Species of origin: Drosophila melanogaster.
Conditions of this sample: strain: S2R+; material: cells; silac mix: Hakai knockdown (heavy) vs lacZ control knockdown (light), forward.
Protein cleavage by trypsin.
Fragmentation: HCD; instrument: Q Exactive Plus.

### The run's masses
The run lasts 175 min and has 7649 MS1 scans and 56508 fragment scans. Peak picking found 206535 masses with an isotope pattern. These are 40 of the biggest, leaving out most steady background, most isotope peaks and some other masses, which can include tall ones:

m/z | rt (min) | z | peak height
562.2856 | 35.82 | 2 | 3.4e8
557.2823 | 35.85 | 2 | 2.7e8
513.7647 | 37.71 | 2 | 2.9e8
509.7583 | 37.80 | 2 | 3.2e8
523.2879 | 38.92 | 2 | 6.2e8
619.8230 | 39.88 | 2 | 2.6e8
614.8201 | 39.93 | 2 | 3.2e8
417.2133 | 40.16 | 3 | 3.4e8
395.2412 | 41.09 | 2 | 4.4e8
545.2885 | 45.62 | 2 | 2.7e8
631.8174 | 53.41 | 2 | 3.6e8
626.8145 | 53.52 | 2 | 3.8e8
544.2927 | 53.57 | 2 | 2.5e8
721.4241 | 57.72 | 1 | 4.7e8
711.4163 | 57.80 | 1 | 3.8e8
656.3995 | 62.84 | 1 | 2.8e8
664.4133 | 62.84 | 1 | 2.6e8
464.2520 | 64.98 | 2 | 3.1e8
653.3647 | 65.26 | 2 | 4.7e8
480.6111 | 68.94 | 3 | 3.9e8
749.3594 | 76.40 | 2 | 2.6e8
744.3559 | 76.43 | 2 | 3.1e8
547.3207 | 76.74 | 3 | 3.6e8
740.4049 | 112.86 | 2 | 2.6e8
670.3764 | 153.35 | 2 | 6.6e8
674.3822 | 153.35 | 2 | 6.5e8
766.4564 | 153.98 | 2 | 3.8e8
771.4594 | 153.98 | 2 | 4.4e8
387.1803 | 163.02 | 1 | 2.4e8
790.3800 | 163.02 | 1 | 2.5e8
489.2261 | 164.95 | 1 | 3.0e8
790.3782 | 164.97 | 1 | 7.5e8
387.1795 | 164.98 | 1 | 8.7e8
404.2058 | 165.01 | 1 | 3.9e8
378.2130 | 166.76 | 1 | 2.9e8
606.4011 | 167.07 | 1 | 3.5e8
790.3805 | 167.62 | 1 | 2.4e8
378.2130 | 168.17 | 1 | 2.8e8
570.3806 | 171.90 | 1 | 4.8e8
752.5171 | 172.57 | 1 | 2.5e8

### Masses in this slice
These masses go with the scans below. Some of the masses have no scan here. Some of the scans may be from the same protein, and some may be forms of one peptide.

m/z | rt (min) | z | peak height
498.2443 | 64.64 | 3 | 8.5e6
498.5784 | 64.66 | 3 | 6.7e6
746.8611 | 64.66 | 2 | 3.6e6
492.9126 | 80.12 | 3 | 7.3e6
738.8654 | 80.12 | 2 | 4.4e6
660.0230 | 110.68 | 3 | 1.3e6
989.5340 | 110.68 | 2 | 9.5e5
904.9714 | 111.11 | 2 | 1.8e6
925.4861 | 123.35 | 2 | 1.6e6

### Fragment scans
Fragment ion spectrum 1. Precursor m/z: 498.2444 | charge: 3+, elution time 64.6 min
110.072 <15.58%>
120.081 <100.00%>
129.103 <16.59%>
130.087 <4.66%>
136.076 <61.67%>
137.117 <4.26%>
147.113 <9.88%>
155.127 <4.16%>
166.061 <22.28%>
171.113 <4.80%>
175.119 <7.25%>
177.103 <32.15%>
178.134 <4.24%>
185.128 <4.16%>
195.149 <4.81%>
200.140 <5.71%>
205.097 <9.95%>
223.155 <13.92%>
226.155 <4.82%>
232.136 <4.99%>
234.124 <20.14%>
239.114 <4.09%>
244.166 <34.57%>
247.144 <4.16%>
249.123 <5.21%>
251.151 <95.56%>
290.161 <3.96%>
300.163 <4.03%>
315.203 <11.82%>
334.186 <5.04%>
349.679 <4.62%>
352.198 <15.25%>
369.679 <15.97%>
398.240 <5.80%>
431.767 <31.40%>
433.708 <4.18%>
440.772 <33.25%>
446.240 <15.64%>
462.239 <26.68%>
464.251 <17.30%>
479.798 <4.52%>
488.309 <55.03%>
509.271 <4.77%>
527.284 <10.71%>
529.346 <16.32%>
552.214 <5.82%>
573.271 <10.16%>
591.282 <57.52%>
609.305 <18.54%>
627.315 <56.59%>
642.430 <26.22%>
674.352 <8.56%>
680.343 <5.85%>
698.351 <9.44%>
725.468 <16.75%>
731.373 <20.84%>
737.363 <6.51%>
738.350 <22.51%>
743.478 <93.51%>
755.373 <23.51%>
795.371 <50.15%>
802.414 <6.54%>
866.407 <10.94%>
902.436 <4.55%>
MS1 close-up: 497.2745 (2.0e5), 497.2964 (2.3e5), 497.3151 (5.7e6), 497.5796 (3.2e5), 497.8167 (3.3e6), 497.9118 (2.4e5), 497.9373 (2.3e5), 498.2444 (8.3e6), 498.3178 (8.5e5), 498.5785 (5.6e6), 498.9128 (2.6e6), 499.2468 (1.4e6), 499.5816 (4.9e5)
Peak assignments:
- 147.113: y1 +K
- 244.166: y2 +P
- 315.203: y3 +A
- 462.239: y4 +M(ox)
- 591.282: y5 +E
- 738.350: y6 +F
- 369.679: y6^2
- 795.371: y7 +G
- 866.407: y8 +A
- 433.708: y8^2
- 464.251: b4
- 627.315: b5 +Y
- 698.351: b6 +A
- 349.679: b6^2
- 755.373: b7 +G
- 902.436: b8 +F
- 129.103: y1-H2O
- 130.087: y1-NH3
- 226.155: y2-H2O
- 398.240: y4-CH4SO
- 527.284: y5-CH4SO
- 573.271: y5-H2O
- 674.352: y6-CH4SO
- 731.373: y7-CH4SO
- 802.414: y8-CH4SO
- 446.240: b4-H2O
- 609.305: b5-H2O
- 680.343: b6-H2O
- 737.363: b7-H2O
- 177.103: int GF-CO
- 205.097: int GF
- 249.123: int TF
- 120.081: imm(F)
- 136.076: imm(Y)
Best hit: KTFSYAGFEM(ox)APK (confident)
Source protein: T-complex protein 1 subunit eta (CCT7, Q9VHL2)
Looks chimeric with: LHTLGLLAR/2 at m/z 497.31, with y1 175.119, b2 251.151, b3 352.198, y5 529.346, y6 642.430, y7 743.478

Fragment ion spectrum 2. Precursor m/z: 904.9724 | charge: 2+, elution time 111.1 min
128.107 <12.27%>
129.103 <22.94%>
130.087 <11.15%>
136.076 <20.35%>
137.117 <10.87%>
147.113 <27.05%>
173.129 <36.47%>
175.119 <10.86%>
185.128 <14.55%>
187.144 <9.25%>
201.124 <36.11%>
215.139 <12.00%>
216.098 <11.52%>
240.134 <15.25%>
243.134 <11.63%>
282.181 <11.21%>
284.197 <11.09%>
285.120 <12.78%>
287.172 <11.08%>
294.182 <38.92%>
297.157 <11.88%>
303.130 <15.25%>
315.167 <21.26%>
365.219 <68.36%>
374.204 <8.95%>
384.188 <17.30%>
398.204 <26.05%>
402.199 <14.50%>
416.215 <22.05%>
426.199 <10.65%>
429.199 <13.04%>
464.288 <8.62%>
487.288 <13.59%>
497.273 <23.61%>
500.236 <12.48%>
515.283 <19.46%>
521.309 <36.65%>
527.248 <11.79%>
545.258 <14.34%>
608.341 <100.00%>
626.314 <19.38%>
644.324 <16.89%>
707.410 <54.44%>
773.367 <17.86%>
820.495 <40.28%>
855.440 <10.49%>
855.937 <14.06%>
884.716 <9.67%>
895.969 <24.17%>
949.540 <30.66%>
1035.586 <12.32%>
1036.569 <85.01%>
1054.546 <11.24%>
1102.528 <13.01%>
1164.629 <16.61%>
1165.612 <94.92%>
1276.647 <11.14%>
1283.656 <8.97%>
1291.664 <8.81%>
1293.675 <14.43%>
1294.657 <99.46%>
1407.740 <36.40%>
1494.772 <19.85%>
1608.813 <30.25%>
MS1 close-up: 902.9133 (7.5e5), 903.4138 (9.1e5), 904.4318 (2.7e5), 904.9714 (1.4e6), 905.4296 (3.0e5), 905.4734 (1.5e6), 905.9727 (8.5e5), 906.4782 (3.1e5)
Peak assignments:
- 147.113: y1 +K
- 294.182: y2 +F
- 365.219: y3 +A
- 464.288: y4 +V
- 521.309: y5 +G
- 608.341: y6 +S
- 707.410: y7 +V
- 820.495: y8 +L
- 949.540: y9 +Q(deam)
- 1036.569: y10 +S
- 1165.612: y11 +E
- 1294.657: y12 +E
- 1407.740: y13 +L
- 1494.772: y14 +S
- 1608.813: y16 +GG
- 855.440: y17^2 +T
- 201.124: b2 +VT
- 315.167: b4 +GG
- 402.199: b5 +S
- 515.283: b6 +L
- 644.324: b7 +E
- 773.367: b8 +E
- 1102.528: b11 +SQ(deam)L
- 129.103: y1-H2O
- 130.087: y1-NH3
- 1276.647: y12-H2O
- 240.134: b3-H2O
- 297.157: b4-H2O
- 384.188: b5-H2O
- 497.273: b6-H2O
- 626.314: b7-H2O
- 173.129: a2
- 287.172: a4
- 374.204: a5
- 487.288: a6
- 895.969: prec-H2O^2
- 215.139: int LE-CO
- 216.098: int TGG
- 243.134: int LE
- 303.130: int TGGS
- 855.937: y17^2 13C
Best hit: VTGGSLEESQ(deam)LVSGVAFK (confident)
Source protein: T-complex protein 1 subunit eta (CCT7, Q9VHL2)

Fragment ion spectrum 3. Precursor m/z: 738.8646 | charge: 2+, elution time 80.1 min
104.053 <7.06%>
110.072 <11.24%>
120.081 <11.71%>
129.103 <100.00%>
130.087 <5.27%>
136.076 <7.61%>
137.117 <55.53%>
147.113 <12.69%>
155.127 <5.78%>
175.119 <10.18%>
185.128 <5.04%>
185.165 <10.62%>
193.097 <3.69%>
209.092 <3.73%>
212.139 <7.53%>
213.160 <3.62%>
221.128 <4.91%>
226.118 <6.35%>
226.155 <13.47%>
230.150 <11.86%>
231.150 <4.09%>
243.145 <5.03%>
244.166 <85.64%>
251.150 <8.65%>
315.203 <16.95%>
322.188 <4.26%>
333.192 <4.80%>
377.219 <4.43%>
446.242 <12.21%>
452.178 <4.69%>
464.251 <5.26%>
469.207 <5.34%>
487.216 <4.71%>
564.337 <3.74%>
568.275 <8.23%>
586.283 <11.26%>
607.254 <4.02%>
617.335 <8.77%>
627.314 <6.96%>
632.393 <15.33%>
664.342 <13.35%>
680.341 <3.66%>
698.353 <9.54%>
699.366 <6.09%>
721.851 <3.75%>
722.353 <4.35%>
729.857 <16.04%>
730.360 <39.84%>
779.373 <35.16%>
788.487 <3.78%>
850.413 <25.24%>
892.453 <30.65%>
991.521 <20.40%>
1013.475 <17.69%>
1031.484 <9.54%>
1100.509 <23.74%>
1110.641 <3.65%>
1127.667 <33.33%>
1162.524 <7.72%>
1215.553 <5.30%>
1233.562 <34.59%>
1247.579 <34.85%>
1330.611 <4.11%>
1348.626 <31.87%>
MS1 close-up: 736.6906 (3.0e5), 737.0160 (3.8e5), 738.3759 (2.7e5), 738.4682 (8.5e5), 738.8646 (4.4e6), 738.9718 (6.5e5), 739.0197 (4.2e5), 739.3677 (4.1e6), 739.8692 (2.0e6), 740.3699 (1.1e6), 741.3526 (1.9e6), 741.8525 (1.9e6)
Against scan 1, this peptide measures about 16.00 Da lighter. Recurring here: that scan's b4, b5, b6, y1, y2 and y3. Moved by the same mass: that scan's y4 to 446.242, y6 to 722.353, y7 to 779.373, y8 to 850.413.
Peak assignments:
- 147.113: y1 +K
- 244.166: y2 +P
- 315.203: y3 +A
- 446.242: y4 +M
- 722.353: y6 +FE
- 779.373: y7 +G
- 850.413: y8 +A
- 1013.475: y9 +Y
- 1100.509: y10 +S
- 1247.579: y11 +F
- 1348.626: y12 +T
- 230.150: b2 +KT
- 377.219: b3 +F
- 464.251: b4 +S
- 627.314: b5 +Y
- 698.353: b6 +A
- 1031.484: b9 +GFE
- 1162.524: b10 +M
- 1233.562: b11 +A
- 1330.611: b12 +P
- 129.103: y1-H2O
- 130.087: y1-NH3
- 226.155: y2-H2O
- 212.139: b2-H2O
- 680.341: b6-H2O
- 1215.553: b11-H2O
- 729.857: prec-H2O^2
- 469.207: int FSYA
- 104.053: imm(M)
- 120.081: imm(F)
- 136.076: imm(Y)
Best hit: KTFSYAGFEMAPK (confident)
Source protein: T-complex protein 1 subunit eta (CCT7, Q9VHL2)

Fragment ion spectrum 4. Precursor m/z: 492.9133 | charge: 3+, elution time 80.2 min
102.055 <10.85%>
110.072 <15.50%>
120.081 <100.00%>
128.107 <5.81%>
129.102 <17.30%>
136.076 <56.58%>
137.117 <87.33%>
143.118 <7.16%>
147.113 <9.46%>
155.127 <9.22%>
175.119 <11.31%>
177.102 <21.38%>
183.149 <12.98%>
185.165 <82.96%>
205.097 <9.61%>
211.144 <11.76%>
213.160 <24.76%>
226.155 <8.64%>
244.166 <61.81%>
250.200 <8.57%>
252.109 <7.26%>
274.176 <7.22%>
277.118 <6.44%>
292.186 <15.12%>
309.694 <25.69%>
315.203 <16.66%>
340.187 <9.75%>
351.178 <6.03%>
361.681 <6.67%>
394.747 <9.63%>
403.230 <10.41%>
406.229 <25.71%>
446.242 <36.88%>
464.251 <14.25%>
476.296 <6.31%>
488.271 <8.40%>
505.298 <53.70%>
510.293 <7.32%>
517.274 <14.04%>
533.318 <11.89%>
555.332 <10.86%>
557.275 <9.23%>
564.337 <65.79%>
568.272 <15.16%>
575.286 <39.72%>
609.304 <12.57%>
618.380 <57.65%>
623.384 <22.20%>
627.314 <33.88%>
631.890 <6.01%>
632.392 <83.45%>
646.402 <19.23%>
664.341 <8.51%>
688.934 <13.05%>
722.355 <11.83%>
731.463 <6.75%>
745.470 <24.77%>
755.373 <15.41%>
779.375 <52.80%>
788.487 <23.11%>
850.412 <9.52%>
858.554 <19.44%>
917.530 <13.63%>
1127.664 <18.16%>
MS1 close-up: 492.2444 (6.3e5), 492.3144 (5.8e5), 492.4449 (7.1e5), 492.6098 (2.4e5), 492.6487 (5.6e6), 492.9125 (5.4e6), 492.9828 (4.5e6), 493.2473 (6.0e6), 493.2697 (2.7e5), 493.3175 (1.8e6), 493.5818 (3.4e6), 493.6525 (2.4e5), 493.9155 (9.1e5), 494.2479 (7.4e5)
The same neutral mass as scan 3, at another charge and at about the same time. Recurring here: that scan's b5, y1, y2, y3, y4, y6, y7 and y8.
Peak assignments:
- 147.113: y1 +K
- 244.166: y2 +P
- 315.203: y3 +A
- 446.242: y4 +M
- 575.286: y5 +E
- 722.355: y6 +F
- 361.681: y6^2
- 779.375: y7 +G
- 850.412: y8 +A
- 464.251: b4
- 627.314: b5 +Y
- 755.373: b7 +AG
- 129.102: y1-H2O
- 226.155: y2-H2O
- 557.275: y5-H2O
- 609.304: b5-H2O
- 102.055: imm(E)
- 120.081: imm(F)
- 136.076: imm(Y)
Best hit: KTFSYAGFEMAPK (confident)
Source protein: T-complex protein 1 subunit eta (CCT7, Q9VHL2)

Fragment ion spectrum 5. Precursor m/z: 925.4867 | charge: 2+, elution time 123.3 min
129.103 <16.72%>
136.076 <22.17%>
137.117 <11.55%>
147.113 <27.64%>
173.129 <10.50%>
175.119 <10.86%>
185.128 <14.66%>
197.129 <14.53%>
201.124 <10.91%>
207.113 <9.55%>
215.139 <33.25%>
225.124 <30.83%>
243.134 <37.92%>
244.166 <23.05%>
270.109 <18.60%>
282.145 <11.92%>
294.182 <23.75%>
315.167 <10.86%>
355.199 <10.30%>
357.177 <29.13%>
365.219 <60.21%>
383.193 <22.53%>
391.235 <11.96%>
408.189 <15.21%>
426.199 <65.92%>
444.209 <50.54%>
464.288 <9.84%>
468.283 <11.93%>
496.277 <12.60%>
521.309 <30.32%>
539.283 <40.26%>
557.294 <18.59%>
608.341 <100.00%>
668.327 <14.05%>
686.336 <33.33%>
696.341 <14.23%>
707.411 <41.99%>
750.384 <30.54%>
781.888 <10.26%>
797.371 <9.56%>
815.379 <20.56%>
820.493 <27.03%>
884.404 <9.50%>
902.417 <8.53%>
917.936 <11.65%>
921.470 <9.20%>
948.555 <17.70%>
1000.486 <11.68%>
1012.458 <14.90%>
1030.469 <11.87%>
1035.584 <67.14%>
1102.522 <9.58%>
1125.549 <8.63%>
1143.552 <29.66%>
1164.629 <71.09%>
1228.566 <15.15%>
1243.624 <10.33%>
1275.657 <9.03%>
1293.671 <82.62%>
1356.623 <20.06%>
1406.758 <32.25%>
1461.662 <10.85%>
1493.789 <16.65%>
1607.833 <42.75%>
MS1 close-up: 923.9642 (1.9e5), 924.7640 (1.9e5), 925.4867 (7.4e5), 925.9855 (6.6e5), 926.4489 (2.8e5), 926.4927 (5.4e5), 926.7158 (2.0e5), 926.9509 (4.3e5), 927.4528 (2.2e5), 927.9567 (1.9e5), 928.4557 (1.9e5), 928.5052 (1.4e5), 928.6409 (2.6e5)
Against scan 2, the neutral mass is about 41.03 Da heavier. The peaks in common include that scan's y1, y2, y3, y4, y5, y6, y7 and y8. Moved by the same mass: that scan's b11 to 1143.552.
Peak assignments:
- 147.113: y1 +K
- 294.182: y2 +F
- 365.219: y3 +A
- 464.288: y4 +V
- 521.309: y5 +G
- 608.341: y6 +S
- 707.411: y7 +V
- 820.493: y8 +L
- 948.555: y9 +Q
- 1035.584: y10 +S
- 1164.629: y11 +E
- 1293.671: y12 +E
- 1406.758: y13 +L
- 1493.789: y14 +S
- 1607.833: y16 +GG
- 243.134: b2 +(ac)-VT
- 357.177: b4 +GG
- 444.209: b5 +S
- 557.294: b6 +L
- 686.336: b7 +E
- 815.379: b8 +E
- 902.417: b9 +S
- 1030.469: b10 +Q
- 1143.552: b11 +L
- 129.103: y1-H2O
- 1275.657: y12-H2O
- 225.124: b2-H2O
- 282.145: b3-H2O
- 426.199: b5-H2O
- 539.283: b6-H2O
- 668.327: b7-H2O
- 797.371: b8-H2O
- 884.404: b9-H2O
- 1012.458: b10-H2O
- 1125.549: b11-H2O
- 215.139: a2
- 173.129: int SL-CO
- 201.124: int SL
- 315.167: int GGSL
Best hit: (ac)-VTGGSLEESQLVSGVAFK (likely)
Source protein: T-complex protein 1 subunit eta (CCT7, Q9VHL2), if the peptide is right

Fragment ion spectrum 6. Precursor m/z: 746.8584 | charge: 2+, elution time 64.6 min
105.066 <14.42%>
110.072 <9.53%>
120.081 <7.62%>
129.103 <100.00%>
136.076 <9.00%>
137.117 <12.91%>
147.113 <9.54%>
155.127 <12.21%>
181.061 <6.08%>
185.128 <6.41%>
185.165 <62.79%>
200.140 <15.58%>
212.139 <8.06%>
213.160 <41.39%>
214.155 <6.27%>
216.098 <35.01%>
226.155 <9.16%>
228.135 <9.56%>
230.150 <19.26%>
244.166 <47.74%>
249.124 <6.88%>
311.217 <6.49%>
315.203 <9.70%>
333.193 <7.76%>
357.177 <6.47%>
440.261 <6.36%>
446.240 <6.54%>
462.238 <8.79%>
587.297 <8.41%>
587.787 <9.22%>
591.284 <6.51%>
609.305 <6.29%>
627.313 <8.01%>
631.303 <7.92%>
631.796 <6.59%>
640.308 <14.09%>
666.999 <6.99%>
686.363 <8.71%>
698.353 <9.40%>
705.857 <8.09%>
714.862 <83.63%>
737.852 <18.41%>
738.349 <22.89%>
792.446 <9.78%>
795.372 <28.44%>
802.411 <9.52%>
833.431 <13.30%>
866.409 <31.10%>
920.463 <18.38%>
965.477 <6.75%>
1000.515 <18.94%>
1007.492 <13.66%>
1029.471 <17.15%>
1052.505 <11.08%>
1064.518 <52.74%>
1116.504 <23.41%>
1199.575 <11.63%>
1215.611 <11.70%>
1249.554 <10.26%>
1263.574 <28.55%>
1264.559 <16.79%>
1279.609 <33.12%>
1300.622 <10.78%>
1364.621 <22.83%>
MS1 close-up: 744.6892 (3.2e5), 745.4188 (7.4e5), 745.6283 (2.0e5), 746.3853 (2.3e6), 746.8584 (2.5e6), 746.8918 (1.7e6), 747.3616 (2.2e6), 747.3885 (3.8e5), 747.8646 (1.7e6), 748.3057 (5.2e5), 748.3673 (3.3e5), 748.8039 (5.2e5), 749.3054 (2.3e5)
Same neutral mass as scan 1, in a different charge state and at about the same time. Recurring here: that scan's y1, y2, y3, y4, y5, y6, y7 and y8.
Peak assignments:
- 147.113: y1 +K
- 244.166: y2 +P
- 315.203: y3 +A
- 462.238: y4 +M(ox)
- 591.284: y5 +E
- 738.349: y6 +F
- 795.372: y7 +G
- 866.409: y8 +A
- 1029.471: y9 +Y
- 1116.504: y10 +S
- 1263.574: y11 +F
- 1364.621: y12 +T
- 230.150: b2 +KT
- 627.313: b5 +FSY
- 698.353: b6 +A
- 1249.554: b11
- 129.103: y1-H2O
- 226.155: y2-H2O
- 802.411: y8-CH4SO
- 965.477: y9-CH4SO
- 1052.505: y10-CH4SO
- 1199.575: y11-CH4SO
- 1300.622: y12-CH4SO
- 212.139: b2-H2O
- 446.240: b4-H2O
- 609.305: b5-H2O
- 714.862: prec-CH4SO^2
- 737.852: prec-H2O^2
- 120.081: imm(F)
- 136.076: imm(Y)
Best hit: KTFSYAGFEM(ox)APK (probable)
Source protein: T-complex protein 1 subunit eta (CCT7, Q9VHL2)

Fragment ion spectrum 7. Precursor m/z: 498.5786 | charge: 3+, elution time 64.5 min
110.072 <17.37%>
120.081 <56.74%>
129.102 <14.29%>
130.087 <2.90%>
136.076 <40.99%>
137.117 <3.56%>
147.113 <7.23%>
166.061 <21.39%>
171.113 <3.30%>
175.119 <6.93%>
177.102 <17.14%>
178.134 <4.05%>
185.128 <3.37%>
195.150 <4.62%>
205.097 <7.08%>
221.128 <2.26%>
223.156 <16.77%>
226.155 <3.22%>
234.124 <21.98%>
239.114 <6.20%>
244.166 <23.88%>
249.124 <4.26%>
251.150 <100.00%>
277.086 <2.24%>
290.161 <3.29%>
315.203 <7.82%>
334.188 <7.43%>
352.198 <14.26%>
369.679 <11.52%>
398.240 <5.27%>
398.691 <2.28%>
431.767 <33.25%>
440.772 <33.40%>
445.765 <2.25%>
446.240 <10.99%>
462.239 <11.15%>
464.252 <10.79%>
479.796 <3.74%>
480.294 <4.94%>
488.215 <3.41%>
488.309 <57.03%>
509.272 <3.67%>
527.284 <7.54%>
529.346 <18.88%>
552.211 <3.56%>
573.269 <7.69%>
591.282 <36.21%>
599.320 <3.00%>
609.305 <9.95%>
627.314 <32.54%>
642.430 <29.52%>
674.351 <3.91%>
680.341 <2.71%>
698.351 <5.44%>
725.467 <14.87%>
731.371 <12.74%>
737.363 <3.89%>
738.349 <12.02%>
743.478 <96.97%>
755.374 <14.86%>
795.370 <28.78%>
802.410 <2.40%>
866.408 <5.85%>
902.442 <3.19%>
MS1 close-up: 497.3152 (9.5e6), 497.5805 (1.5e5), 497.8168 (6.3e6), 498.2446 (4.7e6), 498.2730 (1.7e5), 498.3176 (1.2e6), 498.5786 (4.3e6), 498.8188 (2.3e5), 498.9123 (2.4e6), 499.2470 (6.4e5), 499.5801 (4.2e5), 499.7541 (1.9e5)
Peak assignments:
- 147.113: y1 +K
- 244.166: y2 +P
- 315.203: y3 +A
- 462.239: y4 +M(ox)
- 591.282: y5 +E
- 738.349: y6 +F
- 369.679: y6^2
- 795.370: y7 +G
- 866.408: y8 +A
- 464.252: b4
- 627.314: b5 +Y
- 698.351: b6 +A
- 755.374: b7 +G
- 902.442: b8 +F
- 129.102: y1-H2O
- 130.087: y1-NH3
- 226.155: y2-H2O
- 398.240: y4-CH4SO
- 527.284: y5-CH4SO
- 573.269: y5-H2O
- 674.351: y6-CH4SO
- 731.371: y7-CH4SO
- 802.410: y8-CH4SO
- 446.240: b4-H2O
- 609.305: b5-H2O
- 680.341: b6-H2O
- 737.363: b7-H2O
- 599.320: a5
- 120.081: imm(F)
- 136.076: imm(Y)
Best hit: KTFSYAGFEM(ox)APK at M+1 (confident)
Source protein: T-complex protein 1 subunit eta (CCT7, Q9VHL2)

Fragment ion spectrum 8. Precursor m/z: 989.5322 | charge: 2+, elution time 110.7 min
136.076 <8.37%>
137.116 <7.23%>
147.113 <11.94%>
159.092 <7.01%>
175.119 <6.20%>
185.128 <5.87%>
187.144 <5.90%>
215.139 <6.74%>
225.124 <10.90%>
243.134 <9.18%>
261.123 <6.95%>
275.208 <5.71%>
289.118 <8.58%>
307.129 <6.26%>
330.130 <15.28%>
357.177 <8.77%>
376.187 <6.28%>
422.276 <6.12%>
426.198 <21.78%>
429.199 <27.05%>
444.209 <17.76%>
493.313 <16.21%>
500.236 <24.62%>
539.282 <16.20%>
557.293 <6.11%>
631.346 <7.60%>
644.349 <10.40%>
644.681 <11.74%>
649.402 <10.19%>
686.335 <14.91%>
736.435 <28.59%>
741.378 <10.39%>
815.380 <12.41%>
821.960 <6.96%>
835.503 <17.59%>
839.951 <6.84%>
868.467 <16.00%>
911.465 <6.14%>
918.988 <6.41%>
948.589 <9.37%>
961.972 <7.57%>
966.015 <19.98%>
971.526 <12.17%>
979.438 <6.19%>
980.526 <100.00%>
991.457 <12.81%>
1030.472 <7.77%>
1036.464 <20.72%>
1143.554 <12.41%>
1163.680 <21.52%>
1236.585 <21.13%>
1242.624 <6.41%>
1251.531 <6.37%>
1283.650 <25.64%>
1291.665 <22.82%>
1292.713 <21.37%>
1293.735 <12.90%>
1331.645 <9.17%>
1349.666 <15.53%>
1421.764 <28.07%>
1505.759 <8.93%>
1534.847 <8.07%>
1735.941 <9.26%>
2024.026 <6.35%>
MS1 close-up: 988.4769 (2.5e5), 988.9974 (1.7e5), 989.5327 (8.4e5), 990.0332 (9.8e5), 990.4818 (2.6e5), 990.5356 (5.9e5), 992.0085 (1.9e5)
Peak assignments:
- 147.113: y1 +K
- 275.208: y2 +K
- 422.276: y3 +F
- 493.313: y4 +A
- 649.402: y6 +GV
- 736.435: y7 +S
- 835.503: y8 +V
- 948.589: y9 +L
- 1163.680: y11 +SQ
- 1292.713: y12 +E
- 1421.764: y13 +E
- 1534.847: y14 +L
- 839.951: y16^2 +GS
- 868.467: y17^2 +G
- 918.988: y18^2 +T
- 243.134: b2 +(ac)-VT
- 357.177: b4 +GG
- 444.209: b5 +S
- 557.293: b6 +L
- 686.335: b7 +E
- 815.380: b8 +E
- 1030.472: b10 +SQ
- 1143.554: b11 +L
- 1242.624: b12 +V
- 225.124: b2-H2O
- 426.198: b5-H2O
- 539.282: b6-H2O
- 215.139: a2
- 980.526: prec-H2O^2
Best hit: (ac)-VTGGSLEESQLVSGVAFKK (probable)
Source protein: T-complex protein 1 subunit eta (CCT7, Q9VHL2)

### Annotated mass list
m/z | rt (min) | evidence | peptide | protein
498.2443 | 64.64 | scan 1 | KTFSYAGFEM(ox)APK | CCT7
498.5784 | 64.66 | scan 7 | KTFSYAGFEM(ox)APK at M+1 | CCT7
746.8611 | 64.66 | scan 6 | KTFSYAGFEM(ox)APK | CCT7
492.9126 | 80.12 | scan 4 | KTFSYAGFEMAPK | CCT7
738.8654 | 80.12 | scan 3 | KTFSYAGFEMAPK | CCT7
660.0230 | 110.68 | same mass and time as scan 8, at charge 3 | (ac)-VTGGSLEESQLVSGVAFKK | CCT7
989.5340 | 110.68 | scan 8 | (ac)-VTGGSLEESQLVSGVAFKK | CCT7
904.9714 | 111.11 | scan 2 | VTGGSLEESQ(deam)LVSGVAFK | CCT7
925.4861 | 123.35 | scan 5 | (ac)-VTGGSLEESQLVSGVAFK (uncertain) | CCT7, if the peptide is right

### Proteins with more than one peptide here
- Scans 1, 2, 3, 4, 6, 7 and 8: 3 peptides of T-complex protein 1 subunit eta (CCT7, Q9VHL2). These scans cover residues 199-229 of its 544 residues. Scan 5 may belong here too.